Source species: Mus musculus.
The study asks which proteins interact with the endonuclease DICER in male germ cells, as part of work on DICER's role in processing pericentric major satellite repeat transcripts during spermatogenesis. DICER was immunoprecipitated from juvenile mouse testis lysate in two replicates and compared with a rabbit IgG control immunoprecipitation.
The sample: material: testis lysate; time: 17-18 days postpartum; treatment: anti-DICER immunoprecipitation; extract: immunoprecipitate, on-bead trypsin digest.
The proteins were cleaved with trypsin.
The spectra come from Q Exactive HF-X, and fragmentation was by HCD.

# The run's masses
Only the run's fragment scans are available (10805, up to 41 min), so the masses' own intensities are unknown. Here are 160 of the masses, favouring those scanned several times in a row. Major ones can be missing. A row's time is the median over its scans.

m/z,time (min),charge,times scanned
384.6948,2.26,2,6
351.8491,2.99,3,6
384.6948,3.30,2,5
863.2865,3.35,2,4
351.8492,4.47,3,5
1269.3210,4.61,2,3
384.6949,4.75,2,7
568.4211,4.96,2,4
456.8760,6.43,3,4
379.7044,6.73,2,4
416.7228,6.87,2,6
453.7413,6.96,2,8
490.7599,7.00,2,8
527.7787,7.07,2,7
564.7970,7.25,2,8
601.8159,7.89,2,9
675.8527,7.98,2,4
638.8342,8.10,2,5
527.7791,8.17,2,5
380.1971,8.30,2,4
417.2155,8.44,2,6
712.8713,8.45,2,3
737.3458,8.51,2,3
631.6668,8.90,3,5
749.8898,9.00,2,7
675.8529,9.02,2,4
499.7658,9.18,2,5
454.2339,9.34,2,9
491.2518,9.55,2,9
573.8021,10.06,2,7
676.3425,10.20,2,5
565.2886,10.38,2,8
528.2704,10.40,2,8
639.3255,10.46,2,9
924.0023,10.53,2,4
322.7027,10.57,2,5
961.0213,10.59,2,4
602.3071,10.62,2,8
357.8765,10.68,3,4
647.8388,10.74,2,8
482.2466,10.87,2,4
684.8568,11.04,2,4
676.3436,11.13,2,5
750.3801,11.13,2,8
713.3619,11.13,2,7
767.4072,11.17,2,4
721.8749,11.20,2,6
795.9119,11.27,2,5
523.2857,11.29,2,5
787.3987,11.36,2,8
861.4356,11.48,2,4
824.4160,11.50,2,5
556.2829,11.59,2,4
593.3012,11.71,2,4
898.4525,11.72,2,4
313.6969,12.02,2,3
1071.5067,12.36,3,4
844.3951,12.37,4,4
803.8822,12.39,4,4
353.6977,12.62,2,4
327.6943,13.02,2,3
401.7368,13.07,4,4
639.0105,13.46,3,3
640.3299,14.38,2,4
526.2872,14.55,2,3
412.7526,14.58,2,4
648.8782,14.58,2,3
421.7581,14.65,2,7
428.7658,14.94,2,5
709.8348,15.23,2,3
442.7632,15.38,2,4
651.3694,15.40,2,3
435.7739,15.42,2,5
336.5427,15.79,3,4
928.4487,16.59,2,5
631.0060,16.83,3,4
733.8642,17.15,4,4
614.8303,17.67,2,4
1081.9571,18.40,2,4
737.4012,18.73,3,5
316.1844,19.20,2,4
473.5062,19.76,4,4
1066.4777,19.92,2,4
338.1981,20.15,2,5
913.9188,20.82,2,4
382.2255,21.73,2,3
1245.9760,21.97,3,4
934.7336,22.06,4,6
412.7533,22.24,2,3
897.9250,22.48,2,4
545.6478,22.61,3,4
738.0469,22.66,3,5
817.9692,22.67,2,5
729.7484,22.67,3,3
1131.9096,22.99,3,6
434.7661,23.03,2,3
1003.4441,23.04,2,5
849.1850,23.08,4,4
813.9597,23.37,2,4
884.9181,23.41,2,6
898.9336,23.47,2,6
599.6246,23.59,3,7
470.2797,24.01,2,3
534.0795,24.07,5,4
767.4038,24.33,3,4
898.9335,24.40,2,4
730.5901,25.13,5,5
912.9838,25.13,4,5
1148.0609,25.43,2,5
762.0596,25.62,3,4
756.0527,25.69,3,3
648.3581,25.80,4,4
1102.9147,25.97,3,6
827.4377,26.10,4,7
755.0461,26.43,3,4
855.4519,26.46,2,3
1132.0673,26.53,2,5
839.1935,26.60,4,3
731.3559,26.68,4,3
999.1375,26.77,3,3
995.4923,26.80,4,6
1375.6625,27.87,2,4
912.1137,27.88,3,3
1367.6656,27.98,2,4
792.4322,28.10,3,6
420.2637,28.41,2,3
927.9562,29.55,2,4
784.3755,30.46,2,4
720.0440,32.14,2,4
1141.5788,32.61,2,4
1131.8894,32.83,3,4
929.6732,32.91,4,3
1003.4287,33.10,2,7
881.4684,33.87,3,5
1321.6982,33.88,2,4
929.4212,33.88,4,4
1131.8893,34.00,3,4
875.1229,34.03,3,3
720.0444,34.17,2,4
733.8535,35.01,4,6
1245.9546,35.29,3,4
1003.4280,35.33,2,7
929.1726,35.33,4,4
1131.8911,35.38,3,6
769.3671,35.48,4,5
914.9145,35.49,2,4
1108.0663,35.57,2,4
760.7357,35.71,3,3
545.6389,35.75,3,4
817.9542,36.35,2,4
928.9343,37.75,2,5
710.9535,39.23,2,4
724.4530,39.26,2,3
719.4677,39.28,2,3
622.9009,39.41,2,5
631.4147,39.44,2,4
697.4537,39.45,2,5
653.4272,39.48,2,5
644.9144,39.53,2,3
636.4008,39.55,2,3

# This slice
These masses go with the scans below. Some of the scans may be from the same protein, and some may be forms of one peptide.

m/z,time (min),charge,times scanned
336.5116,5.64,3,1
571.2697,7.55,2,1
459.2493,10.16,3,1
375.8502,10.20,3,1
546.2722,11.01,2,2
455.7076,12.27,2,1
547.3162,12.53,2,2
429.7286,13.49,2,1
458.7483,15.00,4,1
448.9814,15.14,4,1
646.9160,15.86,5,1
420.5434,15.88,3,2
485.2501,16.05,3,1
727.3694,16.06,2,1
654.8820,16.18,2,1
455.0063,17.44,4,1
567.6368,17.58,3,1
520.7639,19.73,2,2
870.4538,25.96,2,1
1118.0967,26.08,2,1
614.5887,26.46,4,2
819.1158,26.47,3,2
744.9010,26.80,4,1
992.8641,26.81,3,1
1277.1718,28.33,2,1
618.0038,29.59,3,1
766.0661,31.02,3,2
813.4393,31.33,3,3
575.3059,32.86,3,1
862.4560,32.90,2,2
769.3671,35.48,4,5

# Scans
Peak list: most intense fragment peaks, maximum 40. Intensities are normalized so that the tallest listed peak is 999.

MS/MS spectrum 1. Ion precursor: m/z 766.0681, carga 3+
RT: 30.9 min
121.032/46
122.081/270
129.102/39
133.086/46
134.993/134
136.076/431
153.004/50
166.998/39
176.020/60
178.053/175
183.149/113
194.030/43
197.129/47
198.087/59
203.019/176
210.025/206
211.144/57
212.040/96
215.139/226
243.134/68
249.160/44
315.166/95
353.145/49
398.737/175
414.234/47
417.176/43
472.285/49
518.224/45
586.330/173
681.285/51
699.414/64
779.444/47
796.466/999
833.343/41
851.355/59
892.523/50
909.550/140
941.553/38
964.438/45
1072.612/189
Fragment annotation: [(472.285, "y4"), (586.330, "y5 +N"), (699.414, "y6 +I"), (796.466, "y7 +P"), (398.737, "y7 2+"), (909.550, "y8 +L"), (1072.612, "y9 +Y"), (243.134, "b2 +EL"), (779.444, "y7-NH3"), (892.523, "y8-NH3"), (215.139, "a2"), (183.149, "int. LP-CO"), (211.144, "int. LP"), (315.166, "int. INS"), (518.224, "int. PDGTF"), (681.285, "int. PDGTFY"), (136.076, "Imm-Y")]
Best hit: ELPDGTFYSTLYLPINSPLR [very likely, 90%]
From: Endoribonuclease Dicer (Dicer1, Q8R418)

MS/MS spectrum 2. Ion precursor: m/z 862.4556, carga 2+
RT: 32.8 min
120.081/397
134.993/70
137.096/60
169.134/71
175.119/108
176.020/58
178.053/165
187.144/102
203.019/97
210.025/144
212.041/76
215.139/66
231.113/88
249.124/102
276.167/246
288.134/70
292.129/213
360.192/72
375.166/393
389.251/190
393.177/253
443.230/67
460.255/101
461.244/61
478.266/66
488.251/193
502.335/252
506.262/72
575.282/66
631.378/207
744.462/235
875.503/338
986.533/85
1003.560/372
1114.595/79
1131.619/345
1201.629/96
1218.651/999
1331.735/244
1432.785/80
Fragment annotation: [(175.119, "y1 +R"), (276.167, "y2 +T"), (389.251, "y3 +I"), (502.335, "y4 +L"), (631.378, "y5 +E"), (744.462, "y6 +L"), (875.503, "y7 +M"), (1003.560, "y8 +Q"), (1131.619, "y9 +Q"), (1218.651, "y10 +S"), (1331.735, "y11 +L"), (1432.785, "y12 +T"), (292.129, "b3 +SGF"), (393.177, "b4 +T"), (506.262, "b5 +L"), (986.533, "y8-NH3"), (1114.595, "y9-NH3"), (1201.629, "y10-NH3"), (375.166, "b4-H2O"), (488.251, "b5-H2O"), (575.282, "b6-H2O"), (478.266, "a5"), (187.144, "int. TL-CO"), (215.139, "int. TL"), (231.113, "int. FT-H2O"), (249.124, "int. FT"), (120.081, "Imm-F")]
Best hit: SGFTLSQQMLELITR [near certain, 99%]
From: Endoribonuclease Dicer (Dicer1, Q8R418)

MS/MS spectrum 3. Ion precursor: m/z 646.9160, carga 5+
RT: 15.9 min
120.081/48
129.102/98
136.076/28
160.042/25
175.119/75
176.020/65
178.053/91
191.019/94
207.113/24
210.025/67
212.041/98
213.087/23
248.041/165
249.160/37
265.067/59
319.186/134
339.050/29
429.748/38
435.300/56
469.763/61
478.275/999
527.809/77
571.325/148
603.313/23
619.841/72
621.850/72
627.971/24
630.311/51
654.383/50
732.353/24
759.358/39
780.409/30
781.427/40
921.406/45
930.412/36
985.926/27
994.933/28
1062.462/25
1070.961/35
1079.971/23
Fragment annotation: [(175.119, "y1 +R"), (429.748, "y8 2+"), (478.275, "y9 2+ +P"), (319.186, "y9 3+"), (527.809, "y10 2+ +V"), (571.325, "y11 2+ +S"), (621.850, "y12 2+ +T"), (627.971, "y17 3+"), (930.412, "b15 2+"), (994.933, "b16 2+ +E"), (469.763, "y9-NH3 2+"), (213.087, "b2-H2O"), (603.313, "b5-H2O"), (732.353, "b6-H2O"), (921.406, "b15-H2O 2+"), (985.926, "b16-H2O 2+"), (1079.971, "b18-H2O 2+"), (136.076, "Imm-Y")]
Best hit: ETVKYEEELDLHDEEETSVPGRPGSTKR [very likely, 90%]
From: Endoribonuclease Dicer (Dicer1, Q8R418)

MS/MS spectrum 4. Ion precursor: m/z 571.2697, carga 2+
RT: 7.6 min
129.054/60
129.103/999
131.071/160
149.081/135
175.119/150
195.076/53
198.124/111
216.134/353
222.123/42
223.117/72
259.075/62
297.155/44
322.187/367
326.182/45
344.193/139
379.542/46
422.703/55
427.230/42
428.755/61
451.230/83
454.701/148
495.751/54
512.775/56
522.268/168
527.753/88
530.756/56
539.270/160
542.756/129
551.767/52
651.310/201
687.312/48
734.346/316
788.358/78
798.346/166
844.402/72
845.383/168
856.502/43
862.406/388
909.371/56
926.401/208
Fragment annotation: [(175.119, "y1 +R"), (322.187, "y2 +F"), (451.230, "y3 +E"), (522.268, "y4 +A"), (651.310, "y5 +E"), (798.346, "y6 +M[Oxidation]"), (926.401, "y7 +Q"), (527.753, "y8 2+ +K"), (216.134, "b2 +SK"), (344.193, "b3 +Q"), (734.346, "y6-CH4SO"), (862.406, "y7-CH4SO"), (909.371, "y7-NH3"), (454.701, "y7-H2O 2+"), (495.751, "y8-CH4SO 2+"), (198.124, "b2-H2O"), (326.182, "b3-H2O"), (427.230, "b4-CH4SO"), (539.270, "parent-CH4SO 2+")]
Best hit: SKQM[Oxidation]EAEFR [near certain, 99%]
From: Endoribonuclease Dicer (Dicer1, Q8R418)

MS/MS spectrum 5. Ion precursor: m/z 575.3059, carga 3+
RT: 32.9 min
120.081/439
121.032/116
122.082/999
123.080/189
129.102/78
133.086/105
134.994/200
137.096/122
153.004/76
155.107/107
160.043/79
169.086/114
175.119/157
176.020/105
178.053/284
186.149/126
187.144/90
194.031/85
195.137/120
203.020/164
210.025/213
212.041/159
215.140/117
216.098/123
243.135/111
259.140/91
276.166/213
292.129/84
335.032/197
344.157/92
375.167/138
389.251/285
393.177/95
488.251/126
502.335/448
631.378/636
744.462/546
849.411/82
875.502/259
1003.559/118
The same neutral mass as scan 2, in a different charge state and at about the same time. Shared peaks include scan 2's y1, y2, y3, y4, y5, y6, y7 and y8.
Fragment annotation: [(175.119, "y1 +R"), (276.166, "y2 +T"), (389.251, "y3 +I"), (502.335, "y4 +L"), (631.378, "y5 +E"), (744.462, "y6 +L"), (875.502, "y7 +M"), (1003.559, "y8 +Q"), (292.129, "b3 +SGF"), (393.177, "b4 +T"), (849.411, "b8"), (259.140, "y2-NH3"), (375.167, "b4-H2O"), (488.251, "b5-H2O"), (187.144, "int. TL-CO"), (215.140, "int. TL"), (216.098, "int. SQ"), (243.135, "int. LE"), (344.157, "int. SQQ"), (120.081, "Imm-F")]
Best hit: SGFTLSQQMLELITR [near certain, 99%]
From: Endoribonuclease Dicer (Dicer1, Q8R418)

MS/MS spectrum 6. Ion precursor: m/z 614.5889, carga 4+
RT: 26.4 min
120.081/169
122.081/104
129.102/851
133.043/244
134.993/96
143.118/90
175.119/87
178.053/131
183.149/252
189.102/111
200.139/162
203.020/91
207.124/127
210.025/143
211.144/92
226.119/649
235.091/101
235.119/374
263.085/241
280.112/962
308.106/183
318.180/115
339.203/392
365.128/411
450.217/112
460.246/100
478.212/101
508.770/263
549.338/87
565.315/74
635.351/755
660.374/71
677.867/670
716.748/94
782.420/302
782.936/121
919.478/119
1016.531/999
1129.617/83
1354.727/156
Fragment annotation: [(175.119, "y1 +R"), (635.351, "y5"), (318.180, "y5 2+"), (782.420, "y6 +F"), (919.478, "y7 +H"), (460.246, "y7 2+"), (1016.531, "y8 +P"), (508.770, "y8 2+"), (1129.617, "y9 +I"), (565.315, "y9 2+"), (1354.727, "y11 +PQ"), (677.867, "y11 2+"), (782.936, "y13 2+ +PI"), (716.748, "y19 3+"), (308.106, "b2 +C[Carbamidomethyl]F"), (365.128, "b3 +G"), (478.212, "b4 +I"), (133.043, "a1"), (280.112, "a2"), (450.217, "a4"), (183.149, "int. PI-CO"), (200.139, "int. AK"), (207.124, "int. PH-CO"), (211.144, "int. PI"), (226.119, "int. PQ"), (235.119, "int. PH"), (339.203, "int. IPQ"), (549.338, "int. PIPQI"), (120.081, "Imm-F")]
Best hit: C[Carbamidomethyl]FGILTAKPIPQIPHFPVYTR [near certain, 99%]
From: Endoribonuclease Dicer (Dicer1, Q8R418)

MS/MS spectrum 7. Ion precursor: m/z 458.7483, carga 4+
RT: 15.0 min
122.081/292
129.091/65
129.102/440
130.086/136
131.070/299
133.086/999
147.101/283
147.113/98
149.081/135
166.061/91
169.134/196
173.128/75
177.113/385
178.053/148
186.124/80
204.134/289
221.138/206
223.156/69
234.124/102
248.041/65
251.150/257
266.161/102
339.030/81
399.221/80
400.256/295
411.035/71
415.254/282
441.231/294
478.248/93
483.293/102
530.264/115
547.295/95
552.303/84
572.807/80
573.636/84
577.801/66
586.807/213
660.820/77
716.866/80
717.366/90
Fragment annotation: [(147.113, "y1 +K"), (204.134, "y2 +G"), (400.256, "y4 +PV"), (547.295, "y5 +M[Oxidation]"), (399.221, "y7 2+ +HL"), (577.801, "y10 2+ +LDE"), (573.636, "y15 3+"), (251.150, "b2 +LH"), (586.807, "b10 2+"), (716.866, "b12 2+ +LM[Oxidation]"), (478.248, "b12 3+"), (129.102, "y1-H2O"), (130.086, "y1-NH3"), (186.124, "y2-H2O"), (483.293, "y5-CH4SO"), (530.264, "y5-NH3"), (223.156, "a2"), (717.366, "b12 2+ M+1")]
Best hit: LHKIGELDEHLM[Oxidation]PVGK [near certain, 99%]
From: Endoribonuclease Dicer (Dicer1, Q8R418)

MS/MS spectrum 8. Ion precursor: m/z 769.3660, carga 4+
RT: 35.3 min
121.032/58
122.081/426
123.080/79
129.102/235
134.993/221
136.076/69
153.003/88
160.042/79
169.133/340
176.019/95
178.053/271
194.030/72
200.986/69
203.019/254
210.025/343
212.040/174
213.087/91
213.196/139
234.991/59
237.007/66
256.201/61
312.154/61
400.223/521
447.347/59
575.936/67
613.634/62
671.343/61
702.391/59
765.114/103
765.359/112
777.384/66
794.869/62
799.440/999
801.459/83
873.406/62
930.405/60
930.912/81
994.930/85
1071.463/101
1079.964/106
Compared with scan 3, the neutral mass is about 156.11 Da lighter. Shared peaks include scan 3's b15 2+ and b16 2+. Shifted by that mass, divided by the ion's charge: that scan's y9 2+ to 400.223 (y8 2+ here), y17 3+ to 575.936 (y16 3+ here).
Fragment annotation: [(702.391, "y7"), (799.440, "y8 +P"), (400.223, "y8 2+"), (794.869, "y15 2+"), (575.936, "y16 3+ +H"), (613.634, "y17 3+ +L"), (930.405, "b15 2+"), (994.930, "b16 2+ +E"), (129.102, "y1-H2O"), (213.087, "b2-H2O"), (312.154, "b3-H2O"), (1079.964, "b18-H2O 2+"), (765.114, "parent-NH3 4+"), (136.076, "Imm-Y"), (765.359, "parent-NH3 4+ M+1"), (930.912, "b15 2+ M+1")]
Best hit: ETVKYEEELDLHDEEETSVPGRPGSTK [very likely, 90%]
From: Endoribonuclease Dicer (Dicer1, Q8R418)

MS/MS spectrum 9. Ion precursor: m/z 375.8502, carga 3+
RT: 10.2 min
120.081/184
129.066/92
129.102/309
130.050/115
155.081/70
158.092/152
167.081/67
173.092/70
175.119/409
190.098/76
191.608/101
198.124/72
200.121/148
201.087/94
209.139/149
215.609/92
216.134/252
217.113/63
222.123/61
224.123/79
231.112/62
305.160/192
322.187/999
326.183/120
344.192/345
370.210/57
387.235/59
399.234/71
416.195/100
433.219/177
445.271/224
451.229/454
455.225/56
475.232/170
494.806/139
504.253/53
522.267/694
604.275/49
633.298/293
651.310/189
Against scan 4, this peptide measures about 16.00 Da lighter. Shared peaks include scan 4's b2, b3, y1, y2, y3, y4 and y5.
Fragment annotation: [(175.119, "y1 +R"), (322.187, "y2 +F"), (451.229, "y3 +E"), (522.267, "y4 +A"), (651.310, "y5 +E"), (216.134, "b2 +SK"), (344.192, "b3 +Q"), (475.232, "b4 +M"), (604.275, "b5 +E"), (158.092, "y1-NH3"), (305.160, "y2-NH3"), (433.219, "y3-H2O"), (217.113, "y3-H2O 2+"), (504.253, "y4-H2O"), (633.298, "y5-H2O"), (198.124, "b2-H2O"), (326.183, "b3-H2O"), (173.092, "int. EA-CO"), (201.087, "int. EA"), (120.081, "Imm-F")]
Best hit: SKQMEAEFR [near certain, 99%]
From: Endoribonuclease Dicer (Dicer1, Q8R418)

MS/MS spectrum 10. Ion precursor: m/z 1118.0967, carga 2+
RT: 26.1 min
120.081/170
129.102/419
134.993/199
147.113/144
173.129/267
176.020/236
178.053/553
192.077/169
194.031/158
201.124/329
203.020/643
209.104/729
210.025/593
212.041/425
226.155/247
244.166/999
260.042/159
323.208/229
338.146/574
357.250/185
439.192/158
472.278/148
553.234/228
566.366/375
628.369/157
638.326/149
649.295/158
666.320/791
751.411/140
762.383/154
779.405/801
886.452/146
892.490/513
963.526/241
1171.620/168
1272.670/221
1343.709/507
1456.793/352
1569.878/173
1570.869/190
Fragment annotation: [(147.113, "y1 +K"), (244.166, "y2 +P"), (357.250, "y3 +I"), (472.278, "y4 +D"), (628.369, "y6 +GV"), (886.452, "y8 +EE"), (1171.620, "y11 +SVV"), (1272.670, "y12 +T"), (1343.709, "y13 +A"), (1456.793, "y14 +I"), (1569.878, "y15 +L"), (209.104, "b2 +AH"), (338.146, "b3 +E"), (439.192, "b4 +T"), (553.234, "b5 +N"), (666.320, "b6 +L"), (779.405, "b7 +L"), (892.490, "b8 +I"), (963.526, "b9 +A"), (129.102, "y1-H2O"), (226.155, "y2-H2O"), (649.295, "b6-NH3"), (762.383, "b7-NH3"), (638.326, "a6"), (751.411, "a7"), (1570.869, "y15 M+1")]
Best hit: AHETNLLIATSVVEEGVDIPK [near certain, 99%]
From: Endoribonuclease Dicer (Dicer1, Q8R418)

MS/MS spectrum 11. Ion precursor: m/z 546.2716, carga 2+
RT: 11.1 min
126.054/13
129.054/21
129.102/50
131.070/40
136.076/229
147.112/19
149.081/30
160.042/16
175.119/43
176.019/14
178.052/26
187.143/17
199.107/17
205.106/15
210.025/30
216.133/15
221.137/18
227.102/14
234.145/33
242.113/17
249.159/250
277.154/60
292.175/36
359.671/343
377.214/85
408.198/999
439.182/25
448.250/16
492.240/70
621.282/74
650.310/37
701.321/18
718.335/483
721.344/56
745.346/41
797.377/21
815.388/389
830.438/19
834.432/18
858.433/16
Fragment annotation: [(175.119, "y1 +R"), (377.214, "y3 +TT"), (492.240, "y4 +D"), (621.282, "y5 +E"), (718.335, "y6 +P"), (359.671, "y6 2+"), (815.388, "y7 +P"), (408.198, "y7 2+"), (277.154, "b2 +LY"), (797.377, "y7-H2O"), (249.159, "a2"), (199.107, "int. PE-CO"), (227.102, "int. PE"), (439.182, "int. PPED"), (136.076, "Imm-Y")]
Best hit: LYPPEDTTR [near certain, 99%]
From: Endoribonuclease Dicer (Dicer1, Q8R418)

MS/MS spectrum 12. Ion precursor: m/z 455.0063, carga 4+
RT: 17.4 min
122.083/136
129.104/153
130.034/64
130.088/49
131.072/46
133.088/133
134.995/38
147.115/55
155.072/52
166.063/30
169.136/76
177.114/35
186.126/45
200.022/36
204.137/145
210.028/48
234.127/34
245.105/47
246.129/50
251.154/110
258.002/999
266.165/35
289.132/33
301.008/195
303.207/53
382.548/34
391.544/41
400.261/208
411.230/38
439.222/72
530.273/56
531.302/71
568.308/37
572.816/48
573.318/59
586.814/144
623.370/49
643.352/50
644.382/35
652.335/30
Fragment annotation: [(147.115, "y1 +K"), (204.137, "y2 +G"), (303.207, "y3 +V"), (400.261, "y4 +P"), (531.302, "y5 +M"), (644.382, "y6 +L"), (568.308, "y15 3+"), (251.154, "b2 +LH"), (586.814, "b10 2+"), (391.544, "b10 3+"), (643.352, "b11 2+ +L"), (129.104, "y1-H2O"), (130.088, "y1-NH3"), (186.126, "y2-H2O")]
Best hit: LHKIGELDEHLMPVGK with an M+1 precursor [very likely, 90%]
From: Endoribonuclease Dicer (Dicer1, Q8R418)

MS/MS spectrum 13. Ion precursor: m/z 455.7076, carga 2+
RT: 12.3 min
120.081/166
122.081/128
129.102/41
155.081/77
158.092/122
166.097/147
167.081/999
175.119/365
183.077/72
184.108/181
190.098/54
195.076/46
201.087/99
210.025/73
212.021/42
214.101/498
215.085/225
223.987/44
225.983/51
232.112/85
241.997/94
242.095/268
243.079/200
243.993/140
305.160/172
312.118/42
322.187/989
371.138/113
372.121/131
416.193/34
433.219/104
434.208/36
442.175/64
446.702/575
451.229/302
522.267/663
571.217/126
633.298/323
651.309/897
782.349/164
Relative to scan 9, this peptide measures about 215.13 Da lighter. Recurring here: that scan's y1, y2, y3, y4 and y5.
Fragment annotation: [(175.119, "y1 +R"), (322.187, "y2 +F"), (451.229, "y3 +E"), (522.267, "y4 +A"), (651.309, "y5 +E"), (782.349, "y6 +M"), (158.092, "y1-NH3"), (305.160, "y2-NH3"), (433.219, "y3-H2O"), (434.208, "y3-NH3"), (633.298, "y5-H2O"), (242.095, "b2-H2O"), (243.079, "b2-NH3"), (371.138, "b3-H2O"), (372.121, "b3-NH3"), (442.175, "b4-H2O"), (571.217, "b5-H2O"), (232.112, "a2"), (446.702, "parent-H2O 2+"), (183.077, "int. EA-H2O"), (201.087, "int. EA"), (120.081, "Imm-F")]
Best hit: QMEAEFR [near certain, 99%]
From: Endoribonuclease Dicer (Dicer1, Q8R418)

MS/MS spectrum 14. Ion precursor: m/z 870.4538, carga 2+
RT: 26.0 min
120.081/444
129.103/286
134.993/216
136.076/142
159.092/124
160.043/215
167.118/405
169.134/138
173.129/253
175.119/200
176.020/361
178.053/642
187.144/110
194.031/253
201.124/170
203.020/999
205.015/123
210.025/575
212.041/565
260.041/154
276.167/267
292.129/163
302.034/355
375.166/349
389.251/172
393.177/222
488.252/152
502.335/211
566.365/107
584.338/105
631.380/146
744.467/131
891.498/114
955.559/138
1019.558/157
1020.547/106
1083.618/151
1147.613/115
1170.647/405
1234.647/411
Relative to scan 2, the neutral mass is about 16.00 Da heavier. The peaks in common include that scan's b3, b4, y1, y2, y3, y4, y5 and y6. Moved by the same mass: that scan's y7 to 891.498, y8 to 1019.558, y9 to 1147.613, y10 to 1234.647.
Fragment annotation: [(175.119, "y1 +R"), (276.167, "y2 +T"), (389.251, "y3 +I"), (502.335, "y4 +L"), (631.380, "y5 +E"), (744.467, "y6 +L"), (891.498, "y7 +M[Oxidation]"), (1019.558, "y8 +Q"), (1147.613, "y9 +Q"), (1234.647, "y10 +S"), (292.129, "b3 +SGF"), (393.177, "b4 +T"), (955.559, "y8-CH4SO"), (1083.618, "y9-CH4SO"), (1170.647, "y10-CH4SO"), (375.166, "b4-H2O"), (488.252, "b5-H2O"), (120.081, "Imm-F")]
Best hit: SGFTLSQQM[Oxidation]LELITR [near certain, 99%]
From: Endoribonuclease Dicer (Dicer1, Q8R418)

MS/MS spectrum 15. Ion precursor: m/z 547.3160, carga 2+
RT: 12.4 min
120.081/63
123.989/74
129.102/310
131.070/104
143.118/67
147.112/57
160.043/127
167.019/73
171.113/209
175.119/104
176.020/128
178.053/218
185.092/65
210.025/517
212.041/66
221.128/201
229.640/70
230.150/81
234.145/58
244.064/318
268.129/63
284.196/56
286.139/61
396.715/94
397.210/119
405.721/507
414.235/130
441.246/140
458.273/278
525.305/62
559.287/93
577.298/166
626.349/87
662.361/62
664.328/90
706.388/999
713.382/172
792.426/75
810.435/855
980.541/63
Fragment annotation: [(147.112, "y1 +K"), (234.145, "y2 +S"), (397.210, "y3 +Y"), (525.305, "y4 +K"), (626.349, "y5 +T"), (713.382, "y6 +S"), (810.435, "y7 +P"), (405.721, "y7 2+"), (980.541, "y9 +GI"), (171.113, "b2 +IG"), (284.196, "b3 +I"), (129.102, "y1-H2O"), (792.426, "y7-H2O"), (396.715, "y7-H2O 2+"), (143.118, "a2"), (268.129, "int. PST-H2O"), (286.139, "int. PST"), (414.235, "int. PSTK"), (577.298, "int. PSTKY"), (664.328, "int. PSTKYS")]
Best hit: IGIPSTKYSK [near certain, 99%]
From: Endoribonuclease Dicer (Dicer1, Q8R418)

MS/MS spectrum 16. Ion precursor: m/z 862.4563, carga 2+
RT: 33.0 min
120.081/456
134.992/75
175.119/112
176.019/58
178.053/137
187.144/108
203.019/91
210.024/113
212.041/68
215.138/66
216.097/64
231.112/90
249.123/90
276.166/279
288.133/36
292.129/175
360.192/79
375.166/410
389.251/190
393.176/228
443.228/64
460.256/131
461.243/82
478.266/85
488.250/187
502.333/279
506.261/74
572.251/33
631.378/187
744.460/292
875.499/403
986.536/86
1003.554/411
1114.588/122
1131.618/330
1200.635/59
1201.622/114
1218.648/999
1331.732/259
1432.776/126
The same precursor as scan 2 and at about the same time. Shared peaks include scan 2's y5, y6, y7, y8, y9, y10, y11 and y12.
Fragment annotation: [(175.119, "y1 +R"), (276.166, "y2 +T"), (389.251, "y3 +I"), (502.333, "y4 +L"), (631.378, "y5 +E"), (744.460, "y6 +L"), (875.499, "y7 +M"), (1003.554, "y8 +Q"), (1131.618, "y9 +Q"), (1218.648, "y10 +S"), (1331.732, "y11 +L"), (1432.776, "y12 +T"), (292.129, "b3 +SGF"), (393.176, "b4 +T"), (506.261, "b5 +L"), (986.536, "y8-NH3"), (1114.588, "y9-NH3"), (1200.635, "y10-H2O"), (1201.622, "y10-NH3"), (375.166, "b4-H2O"), (488.250, "b5-H2O"), (478.266, "a5"), (187.144, "int. TL-CO"), (215.138, "int. TL"), (216.097, "int. SQ"), (231.112, "int. FT-H2O"), (249.123, "int. FT"), (120.081, "Imm-F")]
Best hit: SGFTLSQQMLELITR [near certain, 99%]
From: Endoribonuclease Dicer (Dicer1, Q8R418)

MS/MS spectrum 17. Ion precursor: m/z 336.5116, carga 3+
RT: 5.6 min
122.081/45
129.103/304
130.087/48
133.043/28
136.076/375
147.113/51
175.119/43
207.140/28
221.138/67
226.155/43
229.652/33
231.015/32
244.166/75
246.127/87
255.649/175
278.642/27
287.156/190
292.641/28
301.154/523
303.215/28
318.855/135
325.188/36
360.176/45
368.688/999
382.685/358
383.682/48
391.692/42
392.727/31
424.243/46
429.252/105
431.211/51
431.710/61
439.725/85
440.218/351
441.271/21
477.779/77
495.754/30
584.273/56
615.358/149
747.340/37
Fragment annotation: [(147.113, "y1 +K"), (244.166, "y2 +P"), (441.271, "b3 +RRQ"), (221.138, "b3 2+"), (301.154, "b4 2+ +C[Carbamidomethyl]"), (382.685, "b5 2+ +Y"), (431.211, "b6 2+ +P"), (129.103, "y1-H2O"), (130.087, "y1-NH3"), (226.155, "y2-H2O"), (424.243, "b3-NH3"), (584.273, "b4-NH3"), (292.641, "b4-NH3 2+"), (747.340, "b5-NH3"), (133.043, "Imm-C(cam)"), (136.076, "Imm-Y")]
Best hit: RRQC[Carbamidomethyl]YPK [near certain, 98%]
From: Endoribonuclease Dicer (Dicer1, Q8R418)

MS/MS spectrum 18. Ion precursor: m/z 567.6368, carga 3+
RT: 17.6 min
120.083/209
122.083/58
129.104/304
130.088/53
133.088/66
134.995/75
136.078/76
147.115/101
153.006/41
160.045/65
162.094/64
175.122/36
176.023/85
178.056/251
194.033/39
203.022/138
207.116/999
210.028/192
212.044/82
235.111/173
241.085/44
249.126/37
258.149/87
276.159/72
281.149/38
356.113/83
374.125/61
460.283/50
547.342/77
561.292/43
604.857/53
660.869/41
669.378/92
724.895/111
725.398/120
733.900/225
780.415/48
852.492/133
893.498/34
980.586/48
Fragment annotation: [(147.115, "y1 +K"), (276.159, "y2 +E"), (460.283, "y4 +AI"), (852.492, "y7 +TYK"), (980.586, "y8 +K"), (547.342, "y9 2+ +L"), (604.857, "y10 2+ +D"), (669.378, "y11 2+ +E"), (733.900, "y12 2+ +E"), (235.111, "b2 +SF"), (129.104, "y1-H2O"), (130.088, "y1-NH3"), (258.149, "y2-H2O"), (660.869, "y11-NH3 2+"), (724.895, "y12-H2O 2+"), (207.116, "a2"), (356.113, "int. EED-H2O"), (374.125, "int. EED"), (120.083, "Imm-F"), (136.078, "Imm-Y"), (725.398, "y12-H2O 2+ M+1")]
Best hit: SFEEDLKTYKAIEK [very likely, 90%]
From: Endoribonuclease Dicer (Dicer1, Q8R418)

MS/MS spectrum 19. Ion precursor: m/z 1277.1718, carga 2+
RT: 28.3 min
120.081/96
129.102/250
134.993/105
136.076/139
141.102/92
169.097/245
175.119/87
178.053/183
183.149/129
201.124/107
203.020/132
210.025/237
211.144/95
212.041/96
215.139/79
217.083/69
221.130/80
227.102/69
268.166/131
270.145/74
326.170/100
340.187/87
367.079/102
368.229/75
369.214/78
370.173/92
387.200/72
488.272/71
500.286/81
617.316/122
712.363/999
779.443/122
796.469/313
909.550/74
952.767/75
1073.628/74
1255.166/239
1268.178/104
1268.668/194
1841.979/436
Against scan 1, the neutral mass is about 257.15 Da heavier. Shared peaks include that scan's y7 and y8. Shifted by that mass: that scan's b2 to 500.286 (b4 here).
Fragment annotation: [(175.119, "y1 +R"), (796.469, "y7"), (909.550, "y8 +L"), (1841.979, "y16"), (387.200, "b3 +TRE"), (500.286, "b4 +L"), (712.363, "b6 +PD"), (368.229, "y3-NH3"), (779.443, "y7-NH3"), (370.173, "b3-NH3"), (1268.178, "parent-H2O 2+"), (1268.668, "parent-NH3 2+"), (183.149, "int. LP-CO"), (211.144, "int. LP"), (215.139, "int. TL"), (326.170, "int. LPD"), (340.187, "int. ELP"), (120.081, "Imm-F"), (136.076, "Imm-Y")]
Best hit: TRELPDGTFYSTLYLPINSPLR [very likely, 90%]
From: Endoribonuclease Dicer (Dicer1, Q8R418)

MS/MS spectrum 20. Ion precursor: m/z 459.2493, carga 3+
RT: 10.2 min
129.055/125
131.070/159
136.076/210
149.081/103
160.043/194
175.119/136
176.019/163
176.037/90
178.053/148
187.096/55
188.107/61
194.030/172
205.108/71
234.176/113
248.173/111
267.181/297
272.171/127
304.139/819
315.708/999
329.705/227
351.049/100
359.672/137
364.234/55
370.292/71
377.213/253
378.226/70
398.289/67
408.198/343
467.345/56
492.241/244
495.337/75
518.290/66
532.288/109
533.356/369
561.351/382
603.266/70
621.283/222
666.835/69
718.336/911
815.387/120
Compared with scan 11, the neutral mass is about 284.20 Da heavier. The peaks in common include that scan's y1, y3, y4, y5, y6, y6 2+, y7 and y7 2+. Shifted by that mass: that scan's b2 to 561.351 (b4 here).
Fragment annotation: [(175.119, "y1 +R"), (377.213, "y3 +TT"), (492.241, "y4 +D"), (621.283, "y5 +E"), (718.336, "y6 +P"), (359.672, "y6 2+"), (815.387, "y7 +P"), (408.198, "y7 2+"), (398.289, "b3 +RKL"), (561.351, "b4 +Y"), (329.705, "b5 2+ +P"), (272.171, "b4-H2O 2+"), (370.292, "a3"), (533.356, "a4"), (136.076, "Imm-Y")]
Best hit: RKLYPPEDTTR [near certain, 99%]
From: Endoribonuclease Dicer (Dicer1, Q8R418)

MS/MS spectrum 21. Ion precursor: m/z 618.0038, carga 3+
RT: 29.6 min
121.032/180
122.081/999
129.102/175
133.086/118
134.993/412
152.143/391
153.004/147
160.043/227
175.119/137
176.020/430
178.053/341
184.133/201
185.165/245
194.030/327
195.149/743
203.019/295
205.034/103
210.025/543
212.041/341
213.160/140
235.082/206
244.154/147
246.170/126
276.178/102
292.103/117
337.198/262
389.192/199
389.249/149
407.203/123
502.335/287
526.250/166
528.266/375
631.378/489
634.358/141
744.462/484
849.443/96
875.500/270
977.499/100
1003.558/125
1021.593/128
Relative to scan 16, this peptide measures about 128.09 Da heavier. Recurring here: scan 16's y1, y3, y4, y5, y6, y7 and y8. Moved by the same mass: scan 16's b5 to 634.358 (b6 here).
Fragment annotation: [(175.119, "y1 +R"), (389.249, "y3 +IT"), (502.335, "y4 +L"), (631.378, "y5 +E"), (744.462, "y6 +L"), (875.500, "y7 +M"), (1003.558, "y8 +Q"), (634.358, "b6"), (849.443, "b8 +SQ"), (977.499, "b9 +Q")]
Best hit: KSGFTLSQQMLELITR [near certain, 99%]
From: Endoribonuclease Dicer (Dicer1, Q8R418)

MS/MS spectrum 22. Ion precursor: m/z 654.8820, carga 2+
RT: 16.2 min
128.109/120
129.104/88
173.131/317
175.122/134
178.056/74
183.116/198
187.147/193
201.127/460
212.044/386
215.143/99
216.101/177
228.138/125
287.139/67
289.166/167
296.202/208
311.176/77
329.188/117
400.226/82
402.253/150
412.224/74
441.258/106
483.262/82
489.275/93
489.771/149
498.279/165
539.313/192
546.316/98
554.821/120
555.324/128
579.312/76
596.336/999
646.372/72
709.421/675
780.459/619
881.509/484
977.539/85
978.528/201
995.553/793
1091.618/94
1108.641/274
Fragment annotation: [(175.122, "y1 +R"), (289.166, "y2 +N"), (402.253, "y3 +I"), (539.313, "y4 +H"), (596.336, "y5 +G"), (709.421, "y6 +I"), (780.459, "y7 +A"), (881.509, "y8 +T"), (441.258, "y8 2+"), (995.553, "y9 +N"), (498.279, "y9 2+"), (1108.641, "y10 +I"), (554.821, "y10 2+"), (201.127, "b2 +VT"), (579.312, "y5-NH3"), (977.539, "y9-H2O"), (978.528, "y9-NH3"), (489.275, "y9-H2O 2+"), (489.771, "y9-NH3 2+"), (1091.618, "y10-NH3"), (183.116, "b2-H2O"), (296.202, "b3-H2O"), (173.131, "a2"), (646.372, "parent-NH3 2+"), (187.147, "int. TI-CO"), (215.143, "int. TI"), (216.101, "int. NT"), (228.138, "int. IN"), (287.139, "int. NTA"), (311.176, "int. TIN-H2O"), (329.188, "int. TIN"), (400.226, "int. INTA"), (555.324, "y10 2+ M+1")]
Best hit: VTINTAIGHINR [very likely, 90%]
From: Endoribonuclease Dicer (Dicer1, Q8R418)

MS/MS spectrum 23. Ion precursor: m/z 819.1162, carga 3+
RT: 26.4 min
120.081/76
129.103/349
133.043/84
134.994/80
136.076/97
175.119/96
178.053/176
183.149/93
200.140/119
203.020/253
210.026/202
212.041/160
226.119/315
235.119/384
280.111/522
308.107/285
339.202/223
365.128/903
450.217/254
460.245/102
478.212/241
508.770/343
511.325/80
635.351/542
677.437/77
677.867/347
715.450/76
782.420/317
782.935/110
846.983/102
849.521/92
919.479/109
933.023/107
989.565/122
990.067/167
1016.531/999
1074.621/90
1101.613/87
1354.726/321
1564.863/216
The same neutral mass as scan 6, at another charge and at about the same time. The peaks in common include that scan's y6, y7, y7 2+, y8, y8 2+, y11, y11 2+ and y13 2+.
Fragment annotation: [(175.119, "y1 +R"), (635.351, "y5"), (782.420, "y6 +F"), (919.479, "y7 +H"), (460.245, "y7 2+"), (1016.531, "y8 +P"), (508.770, "y8 2+"), (1354.726, "y11 +PQI"), (677.867, "y11 2+"), (1564.863, "y13 +PI"), (782.935, "y13 2+"), (846.983, "y14 2+ +K"), (933.023, "y16 2+ +TA"), (989.565, "y17 2+ +L"), (1074.621, "y19 2+ +GI"), (308.107, "b2 +C[Carbamidomethyl]F"), (365.128, "b3 +G"), (478.212, "b4 +I"), (1101.613, "b10"), (133.043, "a1"), (280.111, "a2"), (450.217, "a4"), (200.140, "int. AK"), (226.119, "int. PQ"), (235.119, "int. PH"), (339.202, "int. IPQ"), (120.081, "Imm-F"), (136.076, "Imm-Y"), (990.067, "y17 2+ M+1")]
Best hit: C[Carbamidomethyl]FGILTAKPIPQIPHFPVYTR [near certain, 99%]
From: Endoribonuclease Dicer (Dicer1, Q8R418)

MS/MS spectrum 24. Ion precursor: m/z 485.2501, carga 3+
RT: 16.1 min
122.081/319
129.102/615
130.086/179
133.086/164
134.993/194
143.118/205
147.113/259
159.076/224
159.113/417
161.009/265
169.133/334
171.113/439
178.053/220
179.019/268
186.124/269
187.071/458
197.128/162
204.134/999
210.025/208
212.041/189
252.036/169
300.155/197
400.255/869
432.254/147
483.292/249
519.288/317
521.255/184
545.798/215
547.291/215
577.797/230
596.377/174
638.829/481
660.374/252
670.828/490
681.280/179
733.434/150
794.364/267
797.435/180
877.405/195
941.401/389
Against scan 7, the neutral mass is about 378.24 Da lighter. Recurring here: scan 7's y1, y2, y4, y5 and y10 2+.
Fragment annotation: [(147.113, "y1 +K"), (204.134, "y2 +G"), (400.255, "y4 +PV"), (547.291, "y5 +M[Oxidation]"), (660.374, "y6 +L"), (797.435, "y7 +H"), (521.255, "y9 2+ +DE"), (577.797, "y10 2+ +L"), (670.828, "y12 2+ +GE"), (171.113, "b2 +IG"), (300.155, "b3 +E"), (794.364, "b7"), (129.102, "y1-H2O"), (130.086, "y1-NH3"), (186.124, "y2-H2O"), (483.292, "y5-CH4SO"), (596.377, "y6-CH4SO"), (733.434, "y7-CH4SO"), (545.798, "y10-CH4SO 2+"), (638.829, "y12-CH4SO 2+"), (143.118, "a2"), (159.076, "int. GE-CO"), (169.133, "int. PV-CO"), (187.071, "int. GE"), (197.128, "int. PV")]
Best hit: IGELDEHLM[Oxidation]PVGK [near certain, 99%]
From: Endoribonuclease Dicer (Dicer1, Q8R418)

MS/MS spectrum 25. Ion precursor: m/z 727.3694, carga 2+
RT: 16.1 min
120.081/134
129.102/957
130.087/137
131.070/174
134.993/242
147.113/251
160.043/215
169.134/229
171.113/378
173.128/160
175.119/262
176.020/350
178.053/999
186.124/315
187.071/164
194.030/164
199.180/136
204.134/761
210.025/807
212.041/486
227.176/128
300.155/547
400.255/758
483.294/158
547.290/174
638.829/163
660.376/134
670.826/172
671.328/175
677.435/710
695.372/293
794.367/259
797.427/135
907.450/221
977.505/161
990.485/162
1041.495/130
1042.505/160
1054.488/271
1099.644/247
The same neutral mass as scan 24, at another charge and at about the same time. The peaks in common include scan 24's b7, y1, y2, y4, y5, y6, y7 and y12 2+.
Fragment annotation: [(147.113, "y1 +K"), (204.134, "y2 +G"), (400.255, "y4 +PV"), (547.290, "y5 +M[Oxidation]"), (660.376, "y6 +L"), (797.427, "y7 +H"), (1041.495, "y9 +DE"), (670.826, "y12 2+ +GEL"), (171.113, "b2 +IG"), (300.155, "b3 +E"), (794.367, "b7"), (907.450, "b8 +L"), (1054.488, "b9 +M[Oxidation]"), (129.102, "y1-H2O"), (130.087, "y1-NH3"), (186.124, "y2-H2O"), (483.294, "y5-CH4SO"), (977.505, "y9-CH4SO"), (638.829, "y12-CH4SO 2+"), (990.485, "b9-CH4SO"), (695.372, "parent-CH4SO 2+"), (671.328, "y12 2+ M+1"), (1042.505, "y9 M+1")]
Best hit: IGELDEHLM[Oxidation]PVGK [near certain, 99%]
From: Endoribonuclease Dicer (Dicer1, Q8R418)

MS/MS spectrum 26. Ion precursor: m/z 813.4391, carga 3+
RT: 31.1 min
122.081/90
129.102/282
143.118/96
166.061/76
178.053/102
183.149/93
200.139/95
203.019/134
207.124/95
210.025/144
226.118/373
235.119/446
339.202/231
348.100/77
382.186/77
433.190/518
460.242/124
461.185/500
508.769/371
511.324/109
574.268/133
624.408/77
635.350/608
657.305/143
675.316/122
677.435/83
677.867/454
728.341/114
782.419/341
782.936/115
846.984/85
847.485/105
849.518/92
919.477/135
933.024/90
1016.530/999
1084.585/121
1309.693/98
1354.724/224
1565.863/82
Relative to scan 6, the neutral mass is about 17.03 Da lighter. The peaks in common include scan 6's y6, y7, y7 2+, y8, y8 2+, y11, y11 2+ and y13 2+. Moved by the same mass: scan 6's b3 to 348.100, b4 to 461.185.
Fragment annotation: [(635.350, "y5"), (782.419, "y6 +F"), (919.477, "y7 +H"), (460.242, "y7 2+"), (1016.530, "y8 +P"), (508.769, "y8 2+"), (1354.724, "y11 +PQI"), (677.867, "y11 2+"), (782.936, "y13 2+ +PI"), (846.984, "y14 2+ +K"), (933.024, "y16 2+ +TA"), (348.100, "b3 +C[Pyro-carbamidomethyl]FG"), (461.185, "b4 +I"), (574.268, "b5 +L"), (675.316, "b6 +T"), (1084.585, "b10"), (1309.693, "b12 +PQ"), (657.305, "b6-H2O"), (728.341, "b7-H2O"), (433.190, "a4"), (200.139, "int. AK"), (207.124, "int. PH-CO"), (226.118, "int. PQ"), (235.119, "int. PH"), (339.202, "int. IPQ"), (382.186, "int. PHF"), (847.485, "y14 2+ M+1")]
Best hit: C[Pyro-carbamidomethyl]FGILTAKPIPQIPHFPVYTR [likely, 70%]
From: Endoribonuclease Dicer (Dicer1, Q8R418), if the peptide is right

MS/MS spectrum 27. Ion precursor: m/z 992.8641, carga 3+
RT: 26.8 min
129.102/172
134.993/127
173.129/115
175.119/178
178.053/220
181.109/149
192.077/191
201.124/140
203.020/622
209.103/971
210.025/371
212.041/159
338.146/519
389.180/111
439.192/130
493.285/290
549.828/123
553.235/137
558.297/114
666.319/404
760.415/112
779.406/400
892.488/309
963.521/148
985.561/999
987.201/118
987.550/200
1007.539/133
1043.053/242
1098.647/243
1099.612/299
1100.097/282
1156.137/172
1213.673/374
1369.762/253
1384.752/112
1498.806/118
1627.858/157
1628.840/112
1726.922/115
Compared with scan 10, the neutral mass is about 741.39 Da heavier. Shared peaks include that scan's b2, b3, b4, b5, b6, b7, b8 and b9. Shifted by that mass: scan 10's y2 to 985.561 (y8 here), y3 to 1098.647 (y9 here), y4 to 1213.673 (y10 here), y6 to 1369.762 (y12 here), y8 to 1627.858 (y14 here).
Fragment annotation: [(175.119, "y1 +R"), (760.415, "y6"), (985.561, "y8 +PK"), (493.285, "y8 2+"), (1098.647, "y9 +I"), (549.828, "y9 2+"), (1213.673, "y10 +D"), (1369.762, "y12 +GV"), (1498.806, "y13 +E"), (1627.858, "y14 +E"), (1726.922, "y15 +V"), (1007.539, "y18 2+ +TSV"), (1043.053, "y19 2+ +A"), (1156.137, "y21 2+ +LI"), (1384.752, "y25 2+"), (209.103, "b2 +AH"), (338.146, "b3 +E"), (439.192, "b4 +T"), (553.235, "b5 +N"), (666.319, "b6 +L"), (779.406, "b7 +L"), (892.488, "b8 +I"), (963.521, "b9 +A"), (1100.097, "b21-H2O 2+"), (181.109, "a2"), (987.201, "parent-NH3 3+")]
Best hit: AHETNLLIATSVVEEGVDIPKC[Carbamidomethyl]NLVVR [near certain, 99%]
From: Endoribonuclease Dicer (Dicer1, Q8R418)

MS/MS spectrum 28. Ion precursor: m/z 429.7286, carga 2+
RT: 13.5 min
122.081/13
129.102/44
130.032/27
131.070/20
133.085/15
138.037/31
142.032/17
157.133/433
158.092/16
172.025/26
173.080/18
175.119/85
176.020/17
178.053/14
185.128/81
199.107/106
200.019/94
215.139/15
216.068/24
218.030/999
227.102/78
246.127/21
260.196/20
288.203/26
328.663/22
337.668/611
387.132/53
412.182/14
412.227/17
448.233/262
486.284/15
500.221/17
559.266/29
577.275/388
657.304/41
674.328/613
Fragment annotation: [(175.119, "y1 +R"), (288.203, "y2 +L"), (448.233, "y3 +C[Carbamidomethyl]"), (577.275, "y4 +E"), (674.328, "y5 +P"), (337.668, "y5 2+"), (185.128, "b2 +AI"), (158.092, "y1-NH3"), (559.266, "y4-H2O"), (657.304, "y5-NH3"), (328.663, "y5-H2O 2+"), (157.133, "a2"), (199.107, "int. PE-CO"), (227.102, "int. PE"), (387.132, "int. PEC[Carbamidomethyl]")]
Best hit: AIPEC[Carbamidomethyl]LR [near certain, 99%]
From: Endoribonuclease Dicer (Dicer1, Q8R418)

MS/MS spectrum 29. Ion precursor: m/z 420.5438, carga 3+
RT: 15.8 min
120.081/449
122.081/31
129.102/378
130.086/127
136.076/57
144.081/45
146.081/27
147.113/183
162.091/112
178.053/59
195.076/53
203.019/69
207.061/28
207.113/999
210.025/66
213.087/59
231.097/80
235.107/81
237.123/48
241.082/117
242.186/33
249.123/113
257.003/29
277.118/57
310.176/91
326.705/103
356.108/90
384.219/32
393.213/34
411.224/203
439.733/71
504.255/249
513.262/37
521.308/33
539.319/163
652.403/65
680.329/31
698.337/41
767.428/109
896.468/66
Relative to scan 18, the neutral mass is about 441.28 Da lighter. Shared peaks include that scan's b2 and y1. Moved by the same mass, divided by the ion's charge: scan 18's y7 to 411.224 (y3 here), y8 to 539.319 (y4 here), y9 2+ to 326.705 (y5 2+ here), y10 2+ to 384.219 (y6 2+ here), y12 2+ to 513.262 (y8 2+ here).
Fragment annotation: [(147.113, "y1 +K"), (310.176, "y2 +Y"), (411.224, "y3 +T"), (539.319, "y4 +K"), (652.403, "y5 +L"), (326.705, "y5 2+"), (767.428, "y6 +D"), (384.219, "y6 2+"), (896.468, "y7 +E"), (513.262, "y8 2+ +E"), (235.107, "b2 +SF"), (129.102, "y1-H2O"), (130.086, "y1-NH3"), (393.213, "y3-H2O"), (521.308, "y4-H2O"), (439.733, "y7-H2O 2+"), (504.255, "y8-H2O 2+"), (207.113, "a2"), (242.186, "int. LK"), (249.123, "int. FE-CO"), (277.118, "int. FE"), (120.081, "Imm-F"), (136.076, "Imm-Y")]
Best hit: SFEEDLKTYK [near certain, 99%]
From: Endoribonuclease Dicer (Dicer1, Q8R418)

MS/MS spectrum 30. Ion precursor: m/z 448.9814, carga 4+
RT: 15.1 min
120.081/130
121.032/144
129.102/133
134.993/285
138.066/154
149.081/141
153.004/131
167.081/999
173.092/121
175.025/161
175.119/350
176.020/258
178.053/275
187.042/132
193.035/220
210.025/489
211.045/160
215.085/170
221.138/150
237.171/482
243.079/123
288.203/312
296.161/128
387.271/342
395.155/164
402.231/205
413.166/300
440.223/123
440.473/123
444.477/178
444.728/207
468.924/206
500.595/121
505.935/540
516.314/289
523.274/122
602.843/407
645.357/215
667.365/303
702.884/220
Fragment annotation: [(175.119, "y1 +R"), (288.203, "y2 +L"), (387.271, "y3 +V"), (516.314, "y4 +E"), (645.357, "y5 +E"), (602.843, "y9 2+"), (402.231, "y9 3+"), (667.365, "y10 2+ +E"), (702.884, "y11 2+ +A"), (468.924, "y11 3+"), (243.079, "b2-NH3"), (444.477, "parent-H2O 4+"), (444.728, "parent-NH3 4+"), (120.081, "Imm-F")]
Best hit: QMEAEFRKQEEVLR [near certain, 99%]
From: Endoribonuclease Dicer (Dicer1, Q8R418)

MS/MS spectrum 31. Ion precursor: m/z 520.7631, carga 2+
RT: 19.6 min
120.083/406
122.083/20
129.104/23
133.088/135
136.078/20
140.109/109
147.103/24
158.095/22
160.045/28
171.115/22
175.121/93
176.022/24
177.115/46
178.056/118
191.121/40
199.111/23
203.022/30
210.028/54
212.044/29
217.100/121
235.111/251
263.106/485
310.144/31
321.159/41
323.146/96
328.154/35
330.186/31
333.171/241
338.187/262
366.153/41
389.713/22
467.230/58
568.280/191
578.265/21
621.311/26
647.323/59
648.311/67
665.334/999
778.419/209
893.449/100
Fragment annotation: [(175.121, "y1 +R"), (338.187, "y2 +Y"), (467.230, "y3 +E"), (568.280, "y4 +T"), (665.334, "y5 +P"), (333.171, "y5 2+"), (778.419, "y6 +L"), (389.713, "y6 2+"), (893.449, "y7 +D"), (263.106, "b2 +FD"), (158.095, "y1-NH3"), (321.159, "y2-NH3"), (647.323, "y5-H2O"), (648.311, "y5-NH3"), (235.111, "a2"), (171.115, "int. PT-CO"), (199.111, "int. PT"), (310.144, "int. PTE-H2O"), (328.154, "int. PTE"), (120.083, "Imm-F"), (136.078, "Imm-Y")]
Best hit: FDLPTEYR [very likely, 90%]
From: Endoribonuclease Dicer (Dicer1, Q8R418)

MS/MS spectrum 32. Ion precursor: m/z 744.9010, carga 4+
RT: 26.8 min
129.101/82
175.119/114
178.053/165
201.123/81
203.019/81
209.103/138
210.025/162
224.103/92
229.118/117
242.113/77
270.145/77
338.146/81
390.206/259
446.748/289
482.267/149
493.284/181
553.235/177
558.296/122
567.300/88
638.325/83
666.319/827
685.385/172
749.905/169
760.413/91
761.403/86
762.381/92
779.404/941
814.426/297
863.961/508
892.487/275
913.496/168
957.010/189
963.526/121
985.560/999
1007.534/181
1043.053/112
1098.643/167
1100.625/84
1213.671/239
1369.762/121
Same neutral mass as scan 27, in a different charge state and at about the same time. Shared peaks include that scan's y6, y8, y8 2+, y9, y10, y12, y18 2+ and y19 2+.
Fragment annotation: [(175.119, "y1 +R"), (760.413, "y6"), (985.560, "y8 +PK"), (493.284, "y8 2+"), (1098.643, "y9 +I"), (1213.671, "y10 +D"), (1369.762, "y12 +GV"), (685.385, "y12 2+"), (749.905, "y13 2+ +E"), (814.426, "y14 2+ +E"), (863.961, "y15 2+ +V"), (913.496, "y16 2+ +V"), (957.010, "y17 2+ +S"), (1007.534, "y18 2+ +T"), (1043.053, "y19 2+ +A"), (209.103, "b2 +AH"), (338.146, "b3 +E"), (553.235, "b5 +TN"), (666.319, "b6 +L"), (779.404, "b7 +L"), (390.206, "b7 2+"), (892.487, "b8 +I"), (446.748, "b8 2+"), (963.526, "b9 +A"), (482.267, "b9 2+"), (762.381, "b7-NH3"), (567.300, "b11-H2O 2+"), (638.325, "a6"), (201.123, "int. VE-CO"), (229.118, "int. VE")]
Best hit: AHETNLLIATSVVEEGVDIPKC[Carbamidomethyl]NLVVR [near certain, 99%]
From: Endoribonuclease Dicer (Dicer1, Q8R418)

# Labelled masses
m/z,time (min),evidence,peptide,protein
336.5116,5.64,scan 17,RRQC[Carbamidomethyl]YPK,Dicer1
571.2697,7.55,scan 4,SKQM[Oxidation]EAEFR,Dicer1
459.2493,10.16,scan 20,RKLYPPEDTTR,Dicer1
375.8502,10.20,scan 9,SKQMEAEFR,Dicer1
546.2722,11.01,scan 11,LYPPEDTTR,Dicer1
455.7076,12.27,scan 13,QMEAEFR,Dicer1
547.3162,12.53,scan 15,IGIPSTKYSK,Dicer1
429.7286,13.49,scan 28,AIPEC[Carbamidomethyl]LR,Dicer1
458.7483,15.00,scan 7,LHKIGELDEHLM[Oxidation]PVGK,Dicer1
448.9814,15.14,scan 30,QMEAEFRKQEEVLR,Dicer1
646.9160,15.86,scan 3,ETVKYEEELDLHDEEETSVPGRPGSTKR,Dicer1
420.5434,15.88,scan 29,SFEEDLKTYK,Dicer1
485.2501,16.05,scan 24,IGELDEHLM[Oxidation]PVGK,Dicer1
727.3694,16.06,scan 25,IGELDEHLM[Oxidation]PVGK,Dicer1
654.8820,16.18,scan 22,VTINTAIGHINR,Dicer1
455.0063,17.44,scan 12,LHKIGELDEHLMPVGK with an M+1 precursor,Dicer1
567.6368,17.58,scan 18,SFEEDLKTYKAIEK,Dicer1
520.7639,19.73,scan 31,FDLPTEYR,Dicer1
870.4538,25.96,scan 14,SGFTLSQQM[Oxidation]LELITR,Dicer1
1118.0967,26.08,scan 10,AHETNLLIATSVVEEGVDIPK,Dicer1
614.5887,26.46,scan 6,C[Carbamidomethyl]FGILTAKPIPQIPHFPVYTR,Dicer1
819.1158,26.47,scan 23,C[Carbamidomethyl]FGILTAKPIPQIPHFPVYTR,Dicer1
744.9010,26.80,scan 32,AHETNLLIATSVVEEGVDIPKC[Carbamidomethyl]NLVVR,Dicer1
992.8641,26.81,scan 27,AHETNLLIATSVVEEGVDIPKC[Carbamidomethyl]NLVVR,Dicer1
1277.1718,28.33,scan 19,TRELPDGTFYSTLYLPINSPLR,Dicer1
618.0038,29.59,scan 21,KSGFTLSQQMLELITR,Dicer1
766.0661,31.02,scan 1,ELPDGTFYSTLYLPINSPLR,Dicer1
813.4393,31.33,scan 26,C[Pyro-carbamidomethyl]FGILTAKPIPQIPHFPVYTR (uncertain),"Dicer1, if the peptide is right"
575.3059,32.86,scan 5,SGFTLSQQMLELITR,Dicer1
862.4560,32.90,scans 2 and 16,SGFTLSQQMLELITR,Dicer1
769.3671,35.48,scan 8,ETVKYEEELDLHDEEETSVPGRPGSTK,Dicer1

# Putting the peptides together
- Scans 1, 2, 3, 4, 5, 6, 7, 8, 9, 10, 11, 12, 13, 14, 15, 16, 17, 18, 19, 20, 21, 22, 23, 24, 25, 27, 28, 29, 30, 31 and 32: 23 peptides of Endoribonuclease Dicer (Dicer1, Q8R418). These scans cover residues 491-506, 510-544, 571-584, 625-636, 655-676, 702-758, 790-821, 833-848 and 907-916 of its 1916 residues. Scan 26 may belong here too.